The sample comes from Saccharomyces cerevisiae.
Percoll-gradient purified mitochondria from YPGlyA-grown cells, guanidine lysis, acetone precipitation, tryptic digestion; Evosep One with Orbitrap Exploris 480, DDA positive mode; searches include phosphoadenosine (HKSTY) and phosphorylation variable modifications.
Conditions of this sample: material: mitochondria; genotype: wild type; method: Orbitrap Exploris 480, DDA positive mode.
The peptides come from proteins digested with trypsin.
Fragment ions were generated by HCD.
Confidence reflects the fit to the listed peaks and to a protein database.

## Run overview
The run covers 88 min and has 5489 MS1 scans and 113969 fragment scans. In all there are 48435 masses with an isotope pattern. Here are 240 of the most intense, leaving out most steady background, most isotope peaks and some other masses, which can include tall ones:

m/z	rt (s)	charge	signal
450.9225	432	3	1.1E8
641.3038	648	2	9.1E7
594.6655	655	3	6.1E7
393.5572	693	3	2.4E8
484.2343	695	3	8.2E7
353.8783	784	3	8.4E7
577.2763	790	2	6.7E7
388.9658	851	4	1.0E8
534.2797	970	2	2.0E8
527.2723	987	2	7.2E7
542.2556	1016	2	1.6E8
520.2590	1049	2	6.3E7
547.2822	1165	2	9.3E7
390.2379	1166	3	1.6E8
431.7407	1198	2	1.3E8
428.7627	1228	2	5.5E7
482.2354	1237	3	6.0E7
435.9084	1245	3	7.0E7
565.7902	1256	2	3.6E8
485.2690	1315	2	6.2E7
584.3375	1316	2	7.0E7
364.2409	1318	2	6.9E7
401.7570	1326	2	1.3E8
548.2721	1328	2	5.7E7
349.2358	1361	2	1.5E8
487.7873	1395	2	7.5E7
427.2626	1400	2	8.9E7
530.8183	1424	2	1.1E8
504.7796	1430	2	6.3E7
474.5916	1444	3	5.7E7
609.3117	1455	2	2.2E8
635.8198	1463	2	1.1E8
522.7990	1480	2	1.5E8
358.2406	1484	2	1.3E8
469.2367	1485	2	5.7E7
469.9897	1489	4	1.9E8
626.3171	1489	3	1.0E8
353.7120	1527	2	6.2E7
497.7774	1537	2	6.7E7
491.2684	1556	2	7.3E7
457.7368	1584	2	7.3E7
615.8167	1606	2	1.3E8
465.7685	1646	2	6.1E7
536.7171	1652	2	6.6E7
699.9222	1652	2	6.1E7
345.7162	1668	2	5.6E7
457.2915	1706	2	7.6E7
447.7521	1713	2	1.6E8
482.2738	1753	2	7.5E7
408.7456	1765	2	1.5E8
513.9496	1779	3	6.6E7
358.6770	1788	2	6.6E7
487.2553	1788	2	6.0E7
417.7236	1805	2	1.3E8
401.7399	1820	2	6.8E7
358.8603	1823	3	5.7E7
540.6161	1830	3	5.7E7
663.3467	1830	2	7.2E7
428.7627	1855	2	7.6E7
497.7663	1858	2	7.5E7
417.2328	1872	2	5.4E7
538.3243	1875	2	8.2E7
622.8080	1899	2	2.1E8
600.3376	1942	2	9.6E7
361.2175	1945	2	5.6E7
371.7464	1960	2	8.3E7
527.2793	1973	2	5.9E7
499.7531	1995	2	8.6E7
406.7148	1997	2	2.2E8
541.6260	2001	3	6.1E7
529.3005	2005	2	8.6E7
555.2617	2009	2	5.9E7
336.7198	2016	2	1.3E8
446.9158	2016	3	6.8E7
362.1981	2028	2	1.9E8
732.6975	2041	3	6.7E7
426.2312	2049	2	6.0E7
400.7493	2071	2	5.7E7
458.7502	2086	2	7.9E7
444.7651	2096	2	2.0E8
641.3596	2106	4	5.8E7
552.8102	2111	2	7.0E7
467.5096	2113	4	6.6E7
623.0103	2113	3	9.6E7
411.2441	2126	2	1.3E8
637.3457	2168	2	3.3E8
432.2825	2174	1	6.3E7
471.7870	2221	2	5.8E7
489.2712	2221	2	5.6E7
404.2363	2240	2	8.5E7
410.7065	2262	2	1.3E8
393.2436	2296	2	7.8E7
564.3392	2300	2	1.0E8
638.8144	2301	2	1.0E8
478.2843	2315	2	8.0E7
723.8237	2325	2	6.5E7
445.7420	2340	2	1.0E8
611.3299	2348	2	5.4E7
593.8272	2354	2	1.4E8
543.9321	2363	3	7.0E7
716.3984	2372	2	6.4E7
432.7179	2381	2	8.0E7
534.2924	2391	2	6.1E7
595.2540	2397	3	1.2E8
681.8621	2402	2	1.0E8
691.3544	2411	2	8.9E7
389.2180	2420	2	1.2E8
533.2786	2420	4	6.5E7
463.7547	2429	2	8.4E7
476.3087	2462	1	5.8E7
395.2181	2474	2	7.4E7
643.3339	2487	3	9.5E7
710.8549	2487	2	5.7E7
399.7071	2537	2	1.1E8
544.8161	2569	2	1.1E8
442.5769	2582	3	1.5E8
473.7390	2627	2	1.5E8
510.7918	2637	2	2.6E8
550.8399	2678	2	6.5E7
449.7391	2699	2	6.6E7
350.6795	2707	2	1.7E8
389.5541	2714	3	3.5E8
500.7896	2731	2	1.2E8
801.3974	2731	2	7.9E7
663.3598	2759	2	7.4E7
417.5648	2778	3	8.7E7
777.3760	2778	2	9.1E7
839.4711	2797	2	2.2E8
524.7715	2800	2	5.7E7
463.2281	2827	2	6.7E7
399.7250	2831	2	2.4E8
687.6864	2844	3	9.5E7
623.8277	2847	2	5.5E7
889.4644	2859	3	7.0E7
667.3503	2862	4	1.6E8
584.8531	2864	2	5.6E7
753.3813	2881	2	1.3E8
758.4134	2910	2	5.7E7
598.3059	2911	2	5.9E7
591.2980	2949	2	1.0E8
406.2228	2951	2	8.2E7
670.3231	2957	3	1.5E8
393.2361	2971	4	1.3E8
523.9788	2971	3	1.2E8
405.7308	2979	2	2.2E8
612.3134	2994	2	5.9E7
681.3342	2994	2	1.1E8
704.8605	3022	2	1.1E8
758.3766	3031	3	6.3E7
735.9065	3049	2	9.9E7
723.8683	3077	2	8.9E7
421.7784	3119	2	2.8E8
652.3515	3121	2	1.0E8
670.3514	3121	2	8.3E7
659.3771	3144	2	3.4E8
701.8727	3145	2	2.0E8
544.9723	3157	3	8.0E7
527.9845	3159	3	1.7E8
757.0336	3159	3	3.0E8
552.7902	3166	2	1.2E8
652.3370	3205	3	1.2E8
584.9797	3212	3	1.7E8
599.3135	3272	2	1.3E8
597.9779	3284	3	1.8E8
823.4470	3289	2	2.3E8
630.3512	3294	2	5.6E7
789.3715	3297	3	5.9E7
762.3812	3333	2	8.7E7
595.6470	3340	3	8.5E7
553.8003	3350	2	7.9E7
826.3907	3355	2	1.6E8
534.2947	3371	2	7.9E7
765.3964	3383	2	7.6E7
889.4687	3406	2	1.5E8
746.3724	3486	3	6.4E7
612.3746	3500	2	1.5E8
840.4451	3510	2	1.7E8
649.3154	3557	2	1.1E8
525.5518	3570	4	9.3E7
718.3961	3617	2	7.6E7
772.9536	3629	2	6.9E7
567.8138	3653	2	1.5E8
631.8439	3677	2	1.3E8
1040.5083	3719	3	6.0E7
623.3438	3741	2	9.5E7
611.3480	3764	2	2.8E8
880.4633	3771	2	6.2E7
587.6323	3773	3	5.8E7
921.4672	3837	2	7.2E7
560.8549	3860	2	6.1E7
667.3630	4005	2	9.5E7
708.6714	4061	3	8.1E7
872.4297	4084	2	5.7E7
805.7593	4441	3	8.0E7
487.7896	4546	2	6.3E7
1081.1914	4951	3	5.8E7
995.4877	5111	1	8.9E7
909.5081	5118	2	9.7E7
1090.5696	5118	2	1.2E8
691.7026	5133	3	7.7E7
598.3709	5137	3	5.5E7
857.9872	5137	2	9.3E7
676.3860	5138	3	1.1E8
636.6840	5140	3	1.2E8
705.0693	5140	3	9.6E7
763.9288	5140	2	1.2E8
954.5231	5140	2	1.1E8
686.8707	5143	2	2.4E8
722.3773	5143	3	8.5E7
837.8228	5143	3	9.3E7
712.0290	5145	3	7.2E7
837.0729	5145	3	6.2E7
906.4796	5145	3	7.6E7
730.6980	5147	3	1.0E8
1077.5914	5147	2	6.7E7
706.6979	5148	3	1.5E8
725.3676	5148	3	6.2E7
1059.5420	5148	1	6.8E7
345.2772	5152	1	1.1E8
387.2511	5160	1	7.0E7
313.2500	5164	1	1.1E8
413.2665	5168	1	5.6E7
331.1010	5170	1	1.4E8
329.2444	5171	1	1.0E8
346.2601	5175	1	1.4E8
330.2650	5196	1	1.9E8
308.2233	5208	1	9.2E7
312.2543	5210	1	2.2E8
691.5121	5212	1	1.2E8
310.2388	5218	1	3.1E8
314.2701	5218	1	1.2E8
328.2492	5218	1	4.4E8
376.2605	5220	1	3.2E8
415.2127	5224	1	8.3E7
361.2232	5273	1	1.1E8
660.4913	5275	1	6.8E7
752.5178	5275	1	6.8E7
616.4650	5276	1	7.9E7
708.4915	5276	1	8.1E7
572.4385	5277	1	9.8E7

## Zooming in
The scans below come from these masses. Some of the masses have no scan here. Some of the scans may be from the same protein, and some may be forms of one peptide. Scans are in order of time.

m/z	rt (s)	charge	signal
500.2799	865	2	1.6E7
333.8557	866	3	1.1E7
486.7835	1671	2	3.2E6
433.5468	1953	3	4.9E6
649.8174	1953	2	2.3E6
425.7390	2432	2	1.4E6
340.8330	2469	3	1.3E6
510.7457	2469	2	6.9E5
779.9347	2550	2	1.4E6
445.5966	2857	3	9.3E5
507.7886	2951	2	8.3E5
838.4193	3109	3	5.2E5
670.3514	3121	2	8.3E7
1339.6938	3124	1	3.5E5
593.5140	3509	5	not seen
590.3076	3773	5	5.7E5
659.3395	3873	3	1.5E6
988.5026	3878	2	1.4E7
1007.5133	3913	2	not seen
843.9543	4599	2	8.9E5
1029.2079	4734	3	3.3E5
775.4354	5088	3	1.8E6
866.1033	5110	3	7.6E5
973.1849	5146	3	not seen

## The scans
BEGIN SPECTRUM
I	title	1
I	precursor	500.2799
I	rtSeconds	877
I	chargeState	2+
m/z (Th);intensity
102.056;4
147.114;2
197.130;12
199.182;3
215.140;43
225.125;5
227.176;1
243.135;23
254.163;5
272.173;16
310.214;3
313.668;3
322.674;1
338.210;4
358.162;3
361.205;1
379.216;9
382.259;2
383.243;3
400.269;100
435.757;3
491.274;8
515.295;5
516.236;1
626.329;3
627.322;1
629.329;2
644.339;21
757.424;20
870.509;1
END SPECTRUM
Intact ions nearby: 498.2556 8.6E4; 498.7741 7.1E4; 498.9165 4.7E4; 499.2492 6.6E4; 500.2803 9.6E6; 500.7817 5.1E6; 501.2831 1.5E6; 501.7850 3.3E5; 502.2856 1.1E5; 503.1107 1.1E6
Fragment matches: 147.114 = y1 +K, 400.269 = y3 +PR, 515.295 = y4 +D, 644.339 = y5 +E, 322.674 = y5^2, 757.424 = y6 +I, 379.216 = y6^2, 870.509 = y7 +L, 435.757 = y7^2, 243.135 = b2 +EL, 382.259 = y3-H2O, 383.243 = y3-NH3, 626.329 = y5-H2O, 313.668 = y5-H2O^2, 225.125 = b2-H2O, 338.210 = b3-H2O, 102.056 = a1, 215.140 = a2, 491.274 = precursor-H2O^2, 199.182 = int. LI-CO, 227.176 = int. LI, 254.163 = int. PR, 358.162 = int. IED
Matches:
1. ELIEDPRK (confident)
Source protein: Dihydrolipoyllysine-residue succinyltransferase component of 2-oxoglutarate dehydrogenase complex, mitochondrial (KGD2, P19262)

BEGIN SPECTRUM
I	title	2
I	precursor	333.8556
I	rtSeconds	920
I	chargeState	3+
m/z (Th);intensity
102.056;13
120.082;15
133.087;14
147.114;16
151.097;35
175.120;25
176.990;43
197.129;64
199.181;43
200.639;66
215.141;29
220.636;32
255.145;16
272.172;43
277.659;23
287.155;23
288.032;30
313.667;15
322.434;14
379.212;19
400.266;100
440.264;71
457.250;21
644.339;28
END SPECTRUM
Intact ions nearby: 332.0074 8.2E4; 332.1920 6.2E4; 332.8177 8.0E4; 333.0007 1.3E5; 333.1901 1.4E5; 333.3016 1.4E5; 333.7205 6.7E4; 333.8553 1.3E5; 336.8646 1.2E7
The same neutral mass as scan 1, at another charge. Shared peaks include that scan's y1, y3, y5 and y6^2.
Fragment matches: 147.114 = y1 +K, 400.266 = y3 +PR, 200.639 = y3^2, 644.339 = y5 +ED, 379.212 = y6^2 +I, 313.667 = y5-H2O^2, 102.056 = a1, 215.141 = a2
Matches:
1. ELIEDPRK (probable)
Source protein: Dihydrolipoyllysine-residue succinyltransferase component of 2-oxoglutarate dehydrogenase complex, mitochondrial (KGD2, P19262)

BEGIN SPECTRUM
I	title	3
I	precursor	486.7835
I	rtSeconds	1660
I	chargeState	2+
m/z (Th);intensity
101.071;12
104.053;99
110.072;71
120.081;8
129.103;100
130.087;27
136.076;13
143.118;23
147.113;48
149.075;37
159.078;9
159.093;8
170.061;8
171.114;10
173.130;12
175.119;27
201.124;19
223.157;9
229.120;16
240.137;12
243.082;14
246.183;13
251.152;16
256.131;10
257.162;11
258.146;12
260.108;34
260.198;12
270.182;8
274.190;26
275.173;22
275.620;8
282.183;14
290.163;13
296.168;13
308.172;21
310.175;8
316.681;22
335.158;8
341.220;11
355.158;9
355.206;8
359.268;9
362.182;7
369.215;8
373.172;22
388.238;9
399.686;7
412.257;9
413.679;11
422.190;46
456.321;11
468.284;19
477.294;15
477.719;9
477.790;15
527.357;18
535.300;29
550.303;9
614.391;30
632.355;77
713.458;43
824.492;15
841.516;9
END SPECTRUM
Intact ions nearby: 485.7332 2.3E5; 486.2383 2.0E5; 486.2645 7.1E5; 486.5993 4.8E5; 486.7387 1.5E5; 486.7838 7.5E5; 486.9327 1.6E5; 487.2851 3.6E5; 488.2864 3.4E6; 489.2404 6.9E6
Fragment matches: 147.113 = y1 +K, 246.183 = y2 +V, 359.268 = y3 +I, 527.357 = y5 +PA, 614.391 = y6 +S, 713.458 = y7 +V, 841.516 = y8 +Q, 260.108 = b2 +MQ, 129.103 = y1-H2O, 130.087 = y1-NH3, 824.492 = y8-NH3, 412.257 = y8-H2O^2, 243.082 = b2-NH3, 256.131 = int. SPA, 282.183 = int. PAI, 369.215 = int. SPAI, 101.071 = immonium Q, 104.053 = immonium M
Matches:
1. MQVSPAIVK (confident)
Source protein: Protein SCM4 (SCM4, P32564)

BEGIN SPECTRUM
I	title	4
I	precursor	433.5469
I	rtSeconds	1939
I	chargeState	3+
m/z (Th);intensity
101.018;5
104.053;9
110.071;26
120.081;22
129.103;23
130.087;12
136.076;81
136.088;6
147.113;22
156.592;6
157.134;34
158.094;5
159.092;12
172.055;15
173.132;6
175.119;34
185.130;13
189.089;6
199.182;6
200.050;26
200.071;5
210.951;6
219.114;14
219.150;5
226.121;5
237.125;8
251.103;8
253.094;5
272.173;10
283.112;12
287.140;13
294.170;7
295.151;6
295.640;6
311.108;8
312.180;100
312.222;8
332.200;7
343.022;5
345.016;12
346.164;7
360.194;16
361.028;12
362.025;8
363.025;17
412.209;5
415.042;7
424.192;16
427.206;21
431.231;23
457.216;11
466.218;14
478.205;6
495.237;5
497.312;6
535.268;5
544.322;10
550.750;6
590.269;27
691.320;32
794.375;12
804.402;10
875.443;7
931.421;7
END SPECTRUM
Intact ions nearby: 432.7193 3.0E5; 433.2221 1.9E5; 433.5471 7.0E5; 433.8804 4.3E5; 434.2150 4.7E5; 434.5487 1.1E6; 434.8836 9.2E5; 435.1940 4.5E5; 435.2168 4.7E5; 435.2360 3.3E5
Fragment matches: 175.119 = y1 +R, 312.180 = y2 +H, 156.592 = y2^2, 427.206 = y3 +D, 590.269 = y4 +Y, 295.640 = y4^2, 691.320 = y5 +T, 346.164 = y5^2, 804.402 = y6 +L, 875.443 = y7 +A, 311.108 = b2 +M(ox)Y, 424.192 = b3 +L, 495.237 = b4 +A, 158.094 = y1-NH3, 294.170 = y2-H2O, 295.151 = y2-NH3, 360.194 = b3-CH4SO, 431.231 = b4-CH4SO, 283.112 = a2, 157.134 = int. LA-CO, 185.130 = int. LA, 253.094 = int. DH, 104.053 = immonium M, 110.071 = immonium H, 136.076 = immonium Y
Matches:
1. M(ox)YLALTYDHR (confident)
Source protein: Dihydrolipoyllysine-residue succinyltransferase component of 2-oxoglutarate dehydrogenase complex, mitochondrial (KGD2, P19262)

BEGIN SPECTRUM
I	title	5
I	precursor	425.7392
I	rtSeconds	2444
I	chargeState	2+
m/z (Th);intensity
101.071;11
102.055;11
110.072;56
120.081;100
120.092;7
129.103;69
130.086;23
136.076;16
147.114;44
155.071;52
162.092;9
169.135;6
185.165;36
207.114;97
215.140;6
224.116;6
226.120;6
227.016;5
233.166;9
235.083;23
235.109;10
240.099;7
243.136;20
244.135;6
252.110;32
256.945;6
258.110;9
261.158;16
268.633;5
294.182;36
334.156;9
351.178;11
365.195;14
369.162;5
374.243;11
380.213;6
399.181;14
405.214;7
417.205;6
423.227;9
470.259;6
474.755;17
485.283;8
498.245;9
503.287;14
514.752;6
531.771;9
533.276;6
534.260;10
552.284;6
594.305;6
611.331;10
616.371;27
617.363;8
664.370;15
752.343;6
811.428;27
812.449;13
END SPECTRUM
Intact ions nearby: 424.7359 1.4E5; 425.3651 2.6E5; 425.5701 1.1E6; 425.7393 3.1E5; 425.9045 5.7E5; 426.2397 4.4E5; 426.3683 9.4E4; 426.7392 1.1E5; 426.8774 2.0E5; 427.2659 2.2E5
Fragment matches: 147.114 = y1 +K, 261.158 = y2 +N, 374.243 = y3 +L, 503.287 = y4 +E, 616.371 = y5 +L, 235.109 = b2 +SF, 129.103 = y1-H2O, 130.086 = y1-NH3, 244.135 = y2-NH3, 207.114 = a2, 102.055 = immonium E, 120.081 = immonium F
Matches:
1. SFLELNK (probable)
Source protein: ATPase synthesis protein 25, mitochondrial (ATP25, Q03153)

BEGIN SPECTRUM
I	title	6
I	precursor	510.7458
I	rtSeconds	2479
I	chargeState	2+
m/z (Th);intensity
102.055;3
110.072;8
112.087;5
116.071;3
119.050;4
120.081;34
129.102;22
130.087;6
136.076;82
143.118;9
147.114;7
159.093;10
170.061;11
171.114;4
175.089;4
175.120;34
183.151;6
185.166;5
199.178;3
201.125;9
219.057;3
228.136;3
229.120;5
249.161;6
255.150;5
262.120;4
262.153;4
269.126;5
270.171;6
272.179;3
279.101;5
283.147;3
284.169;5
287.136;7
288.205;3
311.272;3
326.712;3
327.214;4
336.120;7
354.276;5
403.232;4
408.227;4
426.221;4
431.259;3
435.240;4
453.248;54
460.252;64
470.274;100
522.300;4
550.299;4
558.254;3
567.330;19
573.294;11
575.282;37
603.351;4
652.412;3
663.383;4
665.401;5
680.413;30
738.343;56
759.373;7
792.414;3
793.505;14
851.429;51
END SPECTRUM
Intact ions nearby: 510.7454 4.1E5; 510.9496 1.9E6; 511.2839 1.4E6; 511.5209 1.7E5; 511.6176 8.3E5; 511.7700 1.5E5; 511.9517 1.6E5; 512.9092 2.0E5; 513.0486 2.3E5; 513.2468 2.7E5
Fragment matches: 175.120 = y1 +R, 426.221 = y3 +NH, 573.294 = y4 +F, 759.373 = y5 +W, 262.120 = b2 +FN, 110.072 = immonium H, 112.087 = immonium R-NH3, 120.081 = immonium F, 159.093 = immonium W
Matches:
1. FNWFNHR (probable)
Source protein: Mitochondrial import protein 1 (MIM1, Q08176)

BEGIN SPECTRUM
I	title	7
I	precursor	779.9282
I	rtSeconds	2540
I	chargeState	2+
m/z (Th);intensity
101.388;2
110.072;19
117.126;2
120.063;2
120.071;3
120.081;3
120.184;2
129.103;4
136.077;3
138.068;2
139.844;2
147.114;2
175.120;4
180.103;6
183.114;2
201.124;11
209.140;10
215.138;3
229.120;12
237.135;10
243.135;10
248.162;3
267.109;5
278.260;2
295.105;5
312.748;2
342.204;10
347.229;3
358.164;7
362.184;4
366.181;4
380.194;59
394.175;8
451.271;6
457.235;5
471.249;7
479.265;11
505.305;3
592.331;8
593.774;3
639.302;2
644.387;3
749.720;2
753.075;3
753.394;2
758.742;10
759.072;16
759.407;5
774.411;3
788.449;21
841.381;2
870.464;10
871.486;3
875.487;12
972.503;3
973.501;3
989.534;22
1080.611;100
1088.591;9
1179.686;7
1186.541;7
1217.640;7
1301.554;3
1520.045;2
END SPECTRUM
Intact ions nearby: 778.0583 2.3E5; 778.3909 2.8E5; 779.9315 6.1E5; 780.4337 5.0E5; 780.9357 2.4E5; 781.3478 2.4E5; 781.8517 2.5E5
Fragment matches: 147.114 = y1 +K, 248.162 = y2 +T, 347.229 = y3 +V, 505.305 = y5 +GT, 592.331 = y6 +S, 788.449 = y8 +PV, 875.487 = y9 +S, 989.534 = y10 +N, 1088.591 = y11 +V, 1217.640 = y12 +E, 229.120 = b2 +ID, 342.204 = b3 +I, 471.249 = b4 +E, 129.103 = y1-H2O, 972.503 = y10-NH3, 753.394 = b7-H2O, 201.124 = a2, 358.164 = int. DIE, 457.235 = int. DIEV, 973.501 = y10-NH3 13C
Matches:
1. IDIEVNSPVSGTVTK (probable)
Source protein: Dihydrolipoyllysine-residue succinyltransferase component of 2-oxoglutarate dehydrogenase complex, mitochondrial (KGD2, P19262)

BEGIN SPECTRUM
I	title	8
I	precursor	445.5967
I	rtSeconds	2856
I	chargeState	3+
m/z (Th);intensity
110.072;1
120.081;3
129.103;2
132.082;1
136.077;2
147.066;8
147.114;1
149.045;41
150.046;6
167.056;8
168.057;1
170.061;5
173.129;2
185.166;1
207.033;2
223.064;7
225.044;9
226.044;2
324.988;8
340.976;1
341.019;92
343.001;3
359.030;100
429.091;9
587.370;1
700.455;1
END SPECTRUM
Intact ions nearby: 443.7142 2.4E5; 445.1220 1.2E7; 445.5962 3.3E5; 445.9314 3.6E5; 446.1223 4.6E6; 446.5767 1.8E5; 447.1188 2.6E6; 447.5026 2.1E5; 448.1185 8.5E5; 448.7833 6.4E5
Fragment matches: 587.370 = y4, 700.455 = y5 +L, 185.166 = a2, 110.072 = immonium H
Matches:
1. IVNNGHLLWIR (possible)
Source protein: ATPase synthesis protein 25, mitochondrial (ATP25, Q03153), if the peptide is right

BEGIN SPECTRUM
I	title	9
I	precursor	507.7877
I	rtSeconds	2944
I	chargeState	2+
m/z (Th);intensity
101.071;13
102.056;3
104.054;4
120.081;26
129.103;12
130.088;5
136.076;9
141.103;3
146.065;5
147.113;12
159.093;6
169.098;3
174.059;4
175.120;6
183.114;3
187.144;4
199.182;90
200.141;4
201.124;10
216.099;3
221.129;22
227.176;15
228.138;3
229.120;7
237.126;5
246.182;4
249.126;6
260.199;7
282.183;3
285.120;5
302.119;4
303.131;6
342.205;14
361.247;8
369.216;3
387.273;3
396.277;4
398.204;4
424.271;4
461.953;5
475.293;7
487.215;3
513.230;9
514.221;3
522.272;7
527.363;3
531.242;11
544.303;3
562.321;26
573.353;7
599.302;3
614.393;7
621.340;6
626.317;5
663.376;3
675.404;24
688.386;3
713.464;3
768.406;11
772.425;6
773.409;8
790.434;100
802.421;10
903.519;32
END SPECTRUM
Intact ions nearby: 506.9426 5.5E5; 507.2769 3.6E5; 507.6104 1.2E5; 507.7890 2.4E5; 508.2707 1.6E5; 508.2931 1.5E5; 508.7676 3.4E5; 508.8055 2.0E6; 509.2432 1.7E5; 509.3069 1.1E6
Against scan 3, this peptide measures about 42.01 Da heavier. Shared peaks include that scan's y1, y2, y5, y6 and y7. Shifted by that mass: that scan's b2 to 302.119.
Fragment matches: 147.113 = y1 +K, 246.182 = y2 +V, 527.363 = y5 +PAI, 614.393 = y6 +S, 713.464 = y7 +V, 174.059 = b1 +(ac)-M, 302.119 = b2 +Q, 129.103 = y1-H2O, 130.088 = y1-NH3, 146.065 = a1, 101.071 = immonium Q, 104.054 = immonium M
Matches:
1. (ac)-MQVSPAIVK (probable)
Source protein: Protein SCM4 (SCM4, P32564)

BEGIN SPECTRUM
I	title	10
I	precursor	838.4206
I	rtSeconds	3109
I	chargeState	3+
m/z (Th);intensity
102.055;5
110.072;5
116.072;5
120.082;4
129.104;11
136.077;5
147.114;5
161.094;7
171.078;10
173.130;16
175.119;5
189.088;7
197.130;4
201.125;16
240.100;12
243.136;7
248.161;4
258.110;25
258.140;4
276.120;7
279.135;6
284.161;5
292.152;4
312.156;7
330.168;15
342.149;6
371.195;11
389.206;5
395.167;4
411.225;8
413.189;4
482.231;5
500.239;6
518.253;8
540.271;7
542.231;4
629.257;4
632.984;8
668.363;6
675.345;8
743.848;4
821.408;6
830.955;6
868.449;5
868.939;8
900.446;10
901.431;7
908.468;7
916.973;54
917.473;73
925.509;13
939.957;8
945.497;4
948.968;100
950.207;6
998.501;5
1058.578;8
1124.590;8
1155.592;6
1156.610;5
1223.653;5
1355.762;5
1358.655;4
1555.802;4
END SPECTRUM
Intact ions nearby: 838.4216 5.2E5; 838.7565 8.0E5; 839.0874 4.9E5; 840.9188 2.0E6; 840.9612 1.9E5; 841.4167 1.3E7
Fragment matches: 147.114 = y1 +K, 248.161 = y2 +T, 411.225 = y3 +Y, 540.271 = y4 +E, 668.363 = y5 +K, 925.509 = y8 +GSL, 1155.592 = y10 +TE, 1555.802 = y14, 900.446 = y16^2 +PM(ox), 948.968 = y17^2 +P, 998.501 = y18^2 +V, 189.088 = b2 +ST, 276.120 = b3 +S, 389.206 = b4 +I, 518.253 = b5 +E, 1358.655 = b13, 129.104 = y1-H2O, 116.072 = y2-NH3^2, 908.468 = y8-NH3, 868.449 = y16-CH4SO^2, 916.973 = y17-CH4SO^2, 939.957 = y17-H2O^2, 171.078 = b2-H2O, 258.110 = b3-H2O, 371.195 = b4-H2O, 500.239 = b5-H2O, 161.094 = a2, 173.130 = int. SI-CO, 197.130 = int. VP, 201.125 = int. SI, 243.136 = int. IE, 312.156 = int. SIE-H2O, 330.168 = int. SIE, 342.149 = int. PPM(ox), 413.189 = int. PPM(ox)A, 542.231 = int. PPM(ox)AE, 102.055 = immonium E, 136.077 = immonium Y, 917.473 = y17-CH4SO^2 13C
Matches:
1. STSIEVPPM(ox)AESLTEGSLKEYTK (confident)
Source protein: Dihydrolipoyllysine-residue succinyltransferase component of 2-oxoglutarate dehydrogenase complex, mitochondrial (KGD2, P19262)

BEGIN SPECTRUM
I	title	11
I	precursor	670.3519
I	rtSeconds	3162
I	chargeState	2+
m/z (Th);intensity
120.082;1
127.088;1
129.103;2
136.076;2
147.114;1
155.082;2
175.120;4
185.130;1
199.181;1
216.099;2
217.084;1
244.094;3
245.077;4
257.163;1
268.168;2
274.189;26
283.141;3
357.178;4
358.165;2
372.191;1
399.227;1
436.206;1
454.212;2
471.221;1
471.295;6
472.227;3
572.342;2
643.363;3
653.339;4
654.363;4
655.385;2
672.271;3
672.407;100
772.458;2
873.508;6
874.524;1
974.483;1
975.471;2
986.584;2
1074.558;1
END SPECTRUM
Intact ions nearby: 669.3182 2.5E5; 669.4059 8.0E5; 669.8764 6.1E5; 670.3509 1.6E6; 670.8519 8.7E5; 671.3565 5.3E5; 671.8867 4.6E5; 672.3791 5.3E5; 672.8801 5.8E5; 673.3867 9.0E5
Fragment matches: 147.114 = y1 +K, 643.363 = b6, 975.471 = b9 +M(ox)NA, 129.103 = y1-H2O, 120.082 = immonium F
Matches:
1. TVTELVM(ox)NAFAK (probable)
Source protein: Coenzyme Q-binding protein COQ10, mitochondrial (COQ10, Q08058)

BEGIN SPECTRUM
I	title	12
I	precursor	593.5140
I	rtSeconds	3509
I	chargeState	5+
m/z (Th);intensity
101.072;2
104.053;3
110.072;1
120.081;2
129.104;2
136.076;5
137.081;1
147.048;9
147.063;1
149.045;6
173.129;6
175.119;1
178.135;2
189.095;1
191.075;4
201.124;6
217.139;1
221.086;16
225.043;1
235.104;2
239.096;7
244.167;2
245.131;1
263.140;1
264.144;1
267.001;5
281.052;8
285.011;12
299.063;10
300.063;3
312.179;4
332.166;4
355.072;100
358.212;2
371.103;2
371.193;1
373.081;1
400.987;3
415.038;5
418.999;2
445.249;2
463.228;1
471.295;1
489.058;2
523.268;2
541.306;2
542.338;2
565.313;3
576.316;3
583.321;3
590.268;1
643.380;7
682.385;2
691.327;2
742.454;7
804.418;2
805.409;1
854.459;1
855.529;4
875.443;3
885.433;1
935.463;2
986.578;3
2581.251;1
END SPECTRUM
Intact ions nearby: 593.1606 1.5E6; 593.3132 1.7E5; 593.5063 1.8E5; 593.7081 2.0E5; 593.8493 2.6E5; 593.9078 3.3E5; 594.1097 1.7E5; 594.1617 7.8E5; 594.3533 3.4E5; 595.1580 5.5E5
Fragment matches: 175.119 = y1 +R, 312.179 = y2 +H, 590.268 = y4 +YD, 691.327 = y5 +T, 875.443 = y7 +AL, 885.433 = y14^2, 583.321 = b5, 682.385 = b6 +V, 565.313 = b5-H2O, 101.072 = immonium Q, 104.053 = immonium M, 110.072 = immonium H, 136.076 = immonium Y, 137.081 = immonium Y 13C
Matches:
1. ERPVTVNGQIVSRPMM(ox)YLALTYDHR via the M+1 peak (possible)
2. ERPVTVNGQIVSRPM(ox)MYLALTYDHR via the M+1 peak (possible)
3. ERPVTVN(deam)GQIVSRPM(ox)MYLALTYDHR (unlikely)
Source protein: Dihydrolipoyllysine-residue succinyltransferase component of 2-oxoglutarate dehydrogenase complex, mitochondrial (KGD2, P19262)

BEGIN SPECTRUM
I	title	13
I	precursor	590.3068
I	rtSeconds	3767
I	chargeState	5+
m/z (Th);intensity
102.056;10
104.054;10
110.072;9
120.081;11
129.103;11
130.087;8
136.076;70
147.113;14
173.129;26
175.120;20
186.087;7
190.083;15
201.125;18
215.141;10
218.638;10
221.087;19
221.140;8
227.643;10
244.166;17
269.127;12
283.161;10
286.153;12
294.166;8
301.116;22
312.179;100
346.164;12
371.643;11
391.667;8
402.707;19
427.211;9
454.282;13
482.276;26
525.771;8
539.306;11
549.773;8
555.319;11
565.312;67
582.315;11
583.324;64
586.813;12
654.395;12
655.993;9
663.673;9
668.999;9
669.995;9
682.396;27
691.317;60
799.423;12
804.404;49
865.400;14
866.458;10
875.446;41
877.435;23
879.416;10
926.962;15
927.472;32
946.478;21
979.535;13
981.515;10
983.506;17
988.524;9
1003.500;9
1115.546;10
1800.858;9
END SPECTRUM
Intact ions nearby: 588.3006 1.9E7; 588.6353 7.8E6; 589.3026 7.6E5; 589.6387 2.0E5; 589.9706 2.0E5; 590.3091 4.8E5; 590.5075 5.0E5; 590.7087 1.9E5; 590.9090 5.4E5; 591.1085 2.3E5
Relative to scan 4, the neutral mass is about 1648.88 Da heavier. Recurring here: that scan's y1, y2, y3, y5, y5^2, y6 and y7.
Fragment matches: 175.120 = y1 +R, 312.179 = y2 +H, 427.211 = y3 +D, 691.317 = y5 +TY, 346.164 = y5^2, 804.404 = y6 +L, 402.707 = y6^2, 875.446 = y7 +A, 988.524 = y8 +L, 877.435 = y14^2, 926.962 = y15^2 +V, 983.506 = y16^2 +I, 286.153 = b2 +ER, 482.276 = b4 +PV, 583.324 = b5 +T, 682.396 = b6 +V, 269.127 = b2-NH3, 565.312 = b5-H2O, 283.161 = b5-H2O^2, 102.056 = a1, 454.282 = a4, 654.395 = a6, 173.129 = int. VT-CO, 186.087 = int. GQ, 201.125 = int. VT, 215.141 = int. LT, 301.116 = int. N(deam)GQ, 104.054 = immonium M, 110.072 = immonium H, 136.076 = immonium Y, 927.472 = y15^2 13C
Matches:
1. ERPVTVN(deam)GQIVSRPMMYLALTYDHR (possible)
2. ERPVTVNGQIVSRPMMYLALTYDHR via the M+1 peak (unlikely)
The extra dalton could be deamidation or an isotope peak.
Source protein: Dihydrolipoyllysine-residue succinyltransferase component of 2-oxoglutarate dehydrogenase complex, mitochondrial (KGD2, P19262)

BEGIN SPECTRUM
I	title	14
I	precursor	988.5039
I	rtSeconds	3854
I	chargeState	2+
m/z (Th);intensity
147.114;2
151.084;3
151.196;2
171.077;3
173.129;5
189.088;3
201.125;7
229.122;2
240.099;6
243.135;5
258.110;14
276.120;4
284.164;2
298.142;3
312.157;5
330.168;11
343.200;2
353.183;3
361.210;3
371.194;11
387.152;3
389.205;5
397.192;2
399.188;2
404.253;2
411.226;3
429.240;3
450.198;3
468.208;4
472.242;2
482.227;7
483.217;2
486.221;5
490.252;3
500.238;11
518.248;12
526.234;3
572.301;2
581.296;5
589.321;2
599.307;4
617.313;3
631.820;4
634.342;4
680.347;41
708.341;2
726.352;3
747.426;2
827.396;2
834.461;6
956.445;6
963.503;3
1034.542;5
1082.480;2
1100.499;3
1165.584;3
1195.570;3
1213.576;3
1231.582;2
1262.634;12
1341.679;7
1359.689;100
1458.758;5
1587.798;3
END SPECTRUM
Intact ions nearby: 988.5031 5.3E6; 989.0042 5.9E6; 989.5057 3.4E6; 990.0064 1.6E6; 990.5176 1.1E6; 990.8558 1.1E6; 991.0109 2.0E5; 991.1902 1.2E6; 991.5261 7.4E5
Against scan 10, the neutral mass is about 537.25 Da lighter. Recurring here: scan 10's b2, b3, b4, b5 and y1. Moved by the same mass, divided by the ion's charge: scan 10's y16^2 to 631.820 (y12^2 here), y17^2 to 680.347 (y13^2 here).
Fragment matches: 147.114 = y1 +K, 404.253 = y4 +GSL, 634.342 = y6 +TE, 747.426 = y7 +L, 834.461 = y8 +S, 963.503 = y9 +E, 1034.542 = y10 +A, 1165.584 = y11 +M, 1262.634 = y12 +P, 631.820 = y12^2, 1359.689 = y13 +P, 680.347 = y13^2, 1458.758 = y14 +V, 1587.798 = y15 +E, 189.088 = b2 +ST, 276.120 = b3 +S, 389.205 = b4 +I, 518.248 = b5 +E, 617.313 = b6 +V, 1341.679 = y13-H2O, 171.077 = b2-H2O, 258.110 = b3-H2O, 371.194 = b4-H2O, 500.238 = b5-H2O, 599.307 = b6-H2O, 361.210 = a4, 490.252 = a5, 589.321 = a6, 173.129 = int. SI-CO, 201.125 = int. SI, 243.135 = int. IE, 312.157 = int. SIE-H2O, 330.168 = int. SIE, 397.192 = int. PPMA, 526.234 = int. PPMAE
Matches:
1. STSIEVPPMAESLTEGSLK (confident)
Source protein: Dihydrolipoyllysine-residue succinyltransferase component of 2-oxoglutarate dehydrogenase complex, mitochondrial (KGD2, P19262)

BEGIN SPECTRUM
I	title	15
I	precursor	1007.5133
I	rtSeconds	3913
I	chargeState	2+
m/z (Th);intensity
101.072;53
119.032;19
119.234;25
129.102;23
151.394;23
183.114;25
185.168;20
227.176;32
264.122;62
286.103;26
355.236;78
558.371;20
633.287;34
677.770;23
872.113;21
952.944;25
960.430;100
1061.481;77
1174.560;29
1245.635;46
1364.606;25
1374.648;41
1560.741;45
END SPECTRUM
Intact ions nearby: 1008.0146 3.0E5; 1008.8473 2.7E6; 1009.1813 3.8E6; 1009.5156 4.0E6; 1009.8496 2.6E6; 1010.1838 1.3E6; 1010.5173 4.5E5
Fragment matches: 633.287 = y6, 960.430 = y9 +PTE, 1061.481 = y10 +T, 1174.560 = y11 +I, 1374.648 = y13 +EA, 1560.741 = y14 +W, 227.176 = b2 +LL, 355.236 = b3 +Q, 129.102 = y1-H2O, 101.072 = immonium Q
Matches:
1. LLQVWEAITPTEGEGQDK (probable)
Source protein: ATPase synthesis protein 25, mitochondrial (ATP25, Q03153)

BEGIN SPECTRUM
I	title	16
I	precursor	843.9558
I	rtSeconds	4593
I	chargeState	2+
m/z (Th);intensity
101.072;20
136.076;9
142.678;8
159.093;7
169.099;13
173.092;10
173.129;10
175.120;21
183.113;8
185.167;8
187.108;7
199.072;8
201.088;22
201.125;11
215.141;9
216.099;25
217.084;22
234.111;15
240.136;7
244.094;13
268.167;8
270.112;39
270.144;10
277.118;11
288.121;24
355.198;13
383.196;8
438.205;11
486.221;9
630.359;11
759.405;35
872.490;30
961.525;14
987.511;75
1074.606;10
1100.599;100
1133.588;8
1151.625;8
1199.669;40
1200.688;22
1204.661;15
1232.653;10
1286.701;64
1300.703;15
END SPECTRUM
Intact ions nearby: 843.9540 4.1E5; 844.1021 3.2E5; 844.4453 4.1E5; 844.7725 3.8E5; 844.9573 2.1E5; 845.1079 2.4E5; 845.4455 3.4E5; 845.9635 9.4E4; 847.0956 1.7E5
Fragment matches: 175.120 = y1 +R, 630.359 = y5, 759.405 = y6 +E, 872.490 = y7 +I, 987.511 = y8 +D, 1100.599 = y9 +L, 1199.669 = y10 +V, 1286.701 = y11 +S, 201.088 = b2 +AE, 288.121 = b3 +S, 270.112 = b3-H2O, 383.196 = b4-H2O, 173.092 = a2, 169.099 = int. SV-H2O, 173.129 = int. SL-CO, 183.113 = int. SL-H2O, 187.108 = int. SV, 199.072 = int. ES-H2O, 201.125 = int. SL, 216.099 = int. EN-CO, 217.084 = int. ES, 244.094 = int. EN, 486.221 = int. IENE
Matches:
1. AESLSVLDIENEIVR (confident)
Source protein: Dihydrolipoyllysine-residue succinyltransferase component of 2-oxoglutarate dehydrogenase complex, mitochondrial (KGD2, P19262)

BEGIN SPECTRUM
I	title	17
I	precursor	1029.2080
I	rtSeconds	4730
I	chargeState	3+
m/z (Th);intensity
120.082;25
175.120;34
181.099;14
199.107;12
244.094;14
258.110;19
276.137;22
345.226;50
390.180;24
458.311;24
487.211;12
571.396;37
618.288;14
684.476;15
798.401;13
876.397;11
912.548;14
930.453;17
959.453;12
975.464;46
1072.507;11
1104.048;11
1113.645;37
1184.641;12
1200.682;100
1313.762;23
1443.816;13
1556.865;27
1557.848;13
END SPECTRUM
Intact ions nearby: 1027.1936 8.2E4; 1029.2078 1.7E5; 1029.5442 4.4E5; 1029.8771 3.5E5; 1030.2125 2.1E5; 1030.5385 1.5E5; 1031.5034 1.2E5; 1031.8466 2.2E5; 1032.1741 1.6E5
Fragment matches: 175.120 = y1 +R, 345.226 = y3 +GL, 458.311 = y4 +L, 571.396 = y5 +L, 684.476 = y6 +I, 912.548 = y8 +NN, 1113.645 = y10 +SN, 1200.682 = y11 +S, 1313.762 = y12 +I, 1556.865 = y14 +NE, 276.137 = b2 +FQ, 390.180 = b3 +N, 618.288 = b5 +ID, 876.397 = b8 +SGN, 975.464 = b9 +V, 1072.507 = b10 +P, 181.099 = int. PT-H2O, 199.107 = int. PT, 244.094 = int. NE, 120.082 = immonium F
Matches:
1. FQNIDSGNVPTISGVNEISSNNNILLGLR (confident)
Source protein: ATPase synthesis protein 25, mitochondrial (ATP25, Q03153)

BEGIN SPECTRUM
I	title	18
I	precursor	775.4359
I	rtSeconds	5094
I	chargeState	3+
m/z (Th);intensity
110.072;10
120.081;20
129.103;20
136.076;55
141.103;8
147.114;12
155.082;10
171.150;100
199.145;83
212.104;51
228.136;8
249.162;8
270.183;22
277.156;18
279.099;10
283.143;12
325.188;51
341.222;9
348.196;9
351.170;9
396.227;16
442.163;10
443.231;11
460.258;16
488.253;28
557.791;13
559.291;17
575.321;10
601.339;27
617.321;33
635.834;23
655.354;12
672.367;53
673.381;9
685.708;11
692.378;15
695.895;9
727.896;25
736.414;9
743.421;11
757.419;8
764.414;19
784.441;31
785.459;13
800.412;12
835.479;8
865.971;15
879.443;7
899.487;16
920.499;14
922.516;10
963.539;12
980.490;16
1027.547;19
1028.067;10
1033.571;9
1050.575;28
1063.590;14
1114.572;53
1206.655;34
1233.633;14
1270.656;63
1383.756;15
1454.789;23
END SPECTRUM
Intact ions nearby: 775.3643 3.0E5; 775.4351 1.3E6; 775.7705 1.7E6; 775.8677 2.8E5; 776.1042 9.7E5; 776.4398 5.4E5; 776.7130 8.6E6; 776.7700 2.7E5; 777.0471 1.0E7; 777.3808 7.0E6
Fragment matches: 147.114 = y1 +K, 351.170 = y3 +GM(ox), 800.412 = y7, 899.487 = y8 +V, 1027.547 = y10 +GA, 1114.572 = y11 +S, 557.791 = y11^2, 1270.656 = y13 +GV, 635.834 = y13^2, 1383.756 = y14 +I, 692.378 = y14^2, 1454.789 = y15 +A, 727.896 = y15^2, 784.441 = y16^2 +I, 865.971 = y17^2 +Y, 922.516 = y18^2 +L, 1028.067 = y20^2 +PN, 685.708 = y20^3, 1063.590 = y21^2 +A, 199.145 = b2 +VV, 270.183 = b3 +A, 757.419 = b7, 129.103 = y1-H2O, 736.414 = y7-CH4SO, 835.479 = y8-CH4SO, 963.539 = y10-CH4SO, 1050.575 = y11-CH4SO, 695.895 = y15-CH4SO^2, 171.150 = a2, 212.104 = int. PN, 228.136 = int. NL, 249.162 = int. LY-CO, 277.156 = int. LY, 283.143 = int. APN, 325.188 = int. PNL, 341.222 = int. AIGV, 348.196 = int. YIA, 396.227 = int. APNL, 488.253 = int. PNLY, 601.339 = int. PNLYI, 110.072 = immonium H, 136.076 = immonium Y
Matches:
1. VVAPNLYIAIGVSGAVQHLAGM(ox)K (confident)
Source protein: Probable electron transfer flavoprotein subunit alpha, mitochondrial (AIM45, Q12480)

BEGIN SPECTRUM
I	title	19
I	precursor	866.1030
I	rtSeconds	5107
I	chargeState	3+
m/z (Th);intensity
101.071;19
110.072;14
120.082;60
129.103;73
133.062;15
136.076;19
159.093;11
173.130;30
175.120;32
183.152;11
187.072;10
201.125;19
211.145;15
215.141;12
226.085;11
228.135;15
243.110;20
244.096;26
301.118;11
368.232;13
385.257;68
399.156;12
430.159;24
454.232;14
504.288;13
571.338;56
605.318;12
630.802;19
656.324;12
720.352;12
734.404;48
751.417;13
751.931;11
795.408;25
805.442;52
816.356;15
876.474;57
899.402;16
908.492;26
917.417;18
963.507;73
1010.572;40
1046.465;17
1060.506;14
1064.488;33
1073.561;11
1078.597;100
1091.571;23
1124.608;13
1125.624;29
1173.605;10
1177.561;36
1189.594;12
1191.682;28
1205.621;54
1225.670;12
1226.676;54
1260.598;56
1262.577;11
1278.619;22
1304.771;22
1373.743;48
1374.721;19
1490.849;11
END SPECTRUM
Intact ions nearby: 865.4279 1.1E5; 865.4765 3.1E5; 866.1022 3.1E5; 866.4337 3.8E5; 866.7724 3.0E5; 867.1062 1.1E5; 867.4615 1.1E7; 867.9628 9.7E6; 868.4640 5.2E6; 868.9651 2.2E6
Fragment matches: 175.120 = y1 +R, 385.257 = y3 +PL, 571.338 = y4 +W, 734.404 = y5 +Y, 805.442 = y6 +A, 876.474 = y7 +A, 963.507 = y8 +S, 1091.571 = y9 +Q, 1205.621 = y10 +N, 201.125 = b2 +SL, 816.356 = b7, 917.417 = b8 +T, 1064.488 = b9 +F, 1177.561 = b10 +L, 1278.619 = b11 +T, 368.232 = y3-NH3, 1073.561 = y9-H2O, 1189.594 = y20-H2O^2, 899.402 = b8-H2O, 1046.465 = b9-H2O, 1260.598 = b11-H2O, 630.802 = b11-H2O^2, 173.130 = a2, 183.152 = int. PL-CO, 211.145 = int. PL, 215.141 = int. LT, 228.135 = int. IN, 243.110 = int. NQ, 101.071 = immonium Q, 110.072 = immonium H, 120.082 = immonium F, 136.076 = immonium Y, 159.093 = immonium W
Matches:
1. SLFDEHSTFLTINQSAAYWPLR (confident)
Source protein: ATPase synthesis protein 25, mitochondrial (ATP25, Q03153)

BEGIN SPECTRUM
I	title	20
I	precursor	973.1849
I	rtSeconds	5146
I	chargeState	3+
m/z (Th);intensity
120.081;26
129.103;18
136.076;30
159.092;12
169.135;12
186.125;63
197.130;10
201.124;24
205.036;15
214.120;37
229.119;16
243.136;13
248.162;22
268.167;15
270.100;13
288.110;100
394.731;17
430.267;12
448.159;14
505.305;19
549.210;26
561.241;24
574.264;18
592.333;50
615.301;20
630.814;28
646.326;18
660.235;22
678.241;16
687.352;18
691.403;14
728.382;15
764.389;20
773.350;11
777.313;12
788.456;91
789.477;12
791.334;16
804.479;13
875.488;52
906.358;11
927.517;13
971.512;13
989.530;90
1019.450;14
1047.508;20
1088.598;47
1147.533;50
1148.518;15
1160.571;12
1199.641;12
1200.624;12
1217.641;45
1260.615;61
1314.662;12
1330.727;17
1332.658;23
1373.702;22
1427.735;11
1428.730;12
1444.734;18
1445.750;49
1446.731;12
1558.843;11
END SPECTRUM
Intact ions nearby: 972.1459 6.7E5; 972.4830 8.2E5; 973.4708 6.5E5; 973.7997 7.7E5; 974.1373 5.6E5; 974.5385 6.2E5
Fragment matches: 248.162 = y2 +TK, 505.305 = y5 +GTV, 592.333 = y6 +S, 691.403 = y7 +V, 788.456 = y8 +P, 394.731 = y8^2, 875.488 = y9 +S, 989.530 = y10 +N, 1088.598 = y11 +V, 1217.641 = y12 +E, 1330.727 = y13 +I, 1445.750 = y14 +D, 1558.843 = y15 +I, 129.103 = y1-H2O, 430.267 = y4-H2O, 971.512 = y10-H2O, 1199.641 = y12-H2O, 1200.624 = y12-NH3, 1427.735 = y14-H2O, 1428.730 = y14-NH3
Matches:
1. EDELLATIETDKIDIEVNSPVSGTVTK via the M+1 peak (probable)
Source protein: Dihydrolipoyllysine-residue succinyltransferase component of 2-oxoglutarate dehydrogenase complex, mitochondrial (KGD2, P19262)

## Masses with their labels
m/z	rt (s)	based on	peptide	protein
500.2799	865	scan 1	ELIEDPRK	KGD2
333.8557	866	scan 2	ELIEDPRK	KGD2
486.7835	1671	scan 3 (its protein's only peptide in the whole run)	MQVSPAIVK	SCM4 (rests on one peptide)
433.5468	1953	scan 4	M(ox)YLALTYDHR	KGD2
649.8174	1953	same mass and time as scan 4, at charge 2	M(ox)YLALTYDHR	KGD2
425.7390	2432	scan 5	SFLELNK	ATP25
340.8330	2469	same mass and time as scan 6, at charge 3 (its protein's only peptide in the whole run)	FNWFNHR	MIM1 (rests on one peptide)
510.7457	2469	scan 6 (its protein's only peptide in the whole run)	FNWFNHR	MIM1 (rests on one peptide)
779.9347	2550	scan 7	IDIEVNSPVSGTVTK	KGD2
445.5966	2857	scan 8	IVNNGHLLWIR (uncertain)	ATP25, if the peptide is right
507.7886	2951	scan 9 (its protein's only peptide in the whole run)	(ac)-MQVSPAIVK	SCM4 (rests on one peptide)
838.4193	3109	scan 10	STSIEVPPM(ox)AESLTEGSLKEYTK	KGD2
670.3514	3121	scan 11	TVTELVM(ox)NAFAK	COQ10
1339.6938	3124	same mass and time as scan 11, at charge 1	TVTELVM(ox)NAFAK	COQ10
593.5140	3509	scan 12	ERPVTVNGQIVSRPMM(ox)YLALTYDHR via the M+1 peak (modification uncertain)	KGD2
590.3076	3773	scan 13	ERPVTVN(deam)GQIVSRPMMYLALTYDHR (uncertain)	KGD2
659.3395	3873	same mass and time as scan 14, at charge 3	STSIEVPPMAESLTEGSLK	KGD2
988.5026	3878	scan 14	STSIEVPPMAESLTEGSLK	KGD2
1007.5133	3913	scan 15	LLQVWEAITPTEGEGQDK	ATP25
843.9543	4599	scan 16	AESLSVLDIENEIVR	KGD2
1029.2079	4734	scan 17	FQNIDSGNVPTISGVNEISSNNNILLGLR	ATP25
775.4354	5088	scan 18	VVAPNLYIAIGVSGAVQHLAGM(ox)K	AIM45
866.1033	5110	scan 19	SLFDEHSTFLTINQSAAYWPLR	ATP25
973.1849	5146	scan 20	EDELLATIETDKIDIEVNSPVSGTVTK via the M+1 peak	KGD2

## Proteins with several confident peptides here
- Scans 1, 2, 4, 7, 10, 12, 13, 14, 16 and 20: 8 peptides of Dihydrolipoyllysine-residue succinyltransferase component of 2-oxoglutarate dehydrogenase complex, mitochondrial (KGD2, P19262). These scans cover residues 73-95, 103-129, 346-360, 412-436 and 452-459 of its 463 residues.
- Scans 5, 15, 17 and 19: 4 peptides of ATPase synthesis protein 25, mitochondrial (ATP25, Q03153). These scans cover residues 157-163, 255-283, 357-378 and 524-541 of its 612 residues. Scan 8 may belong here too.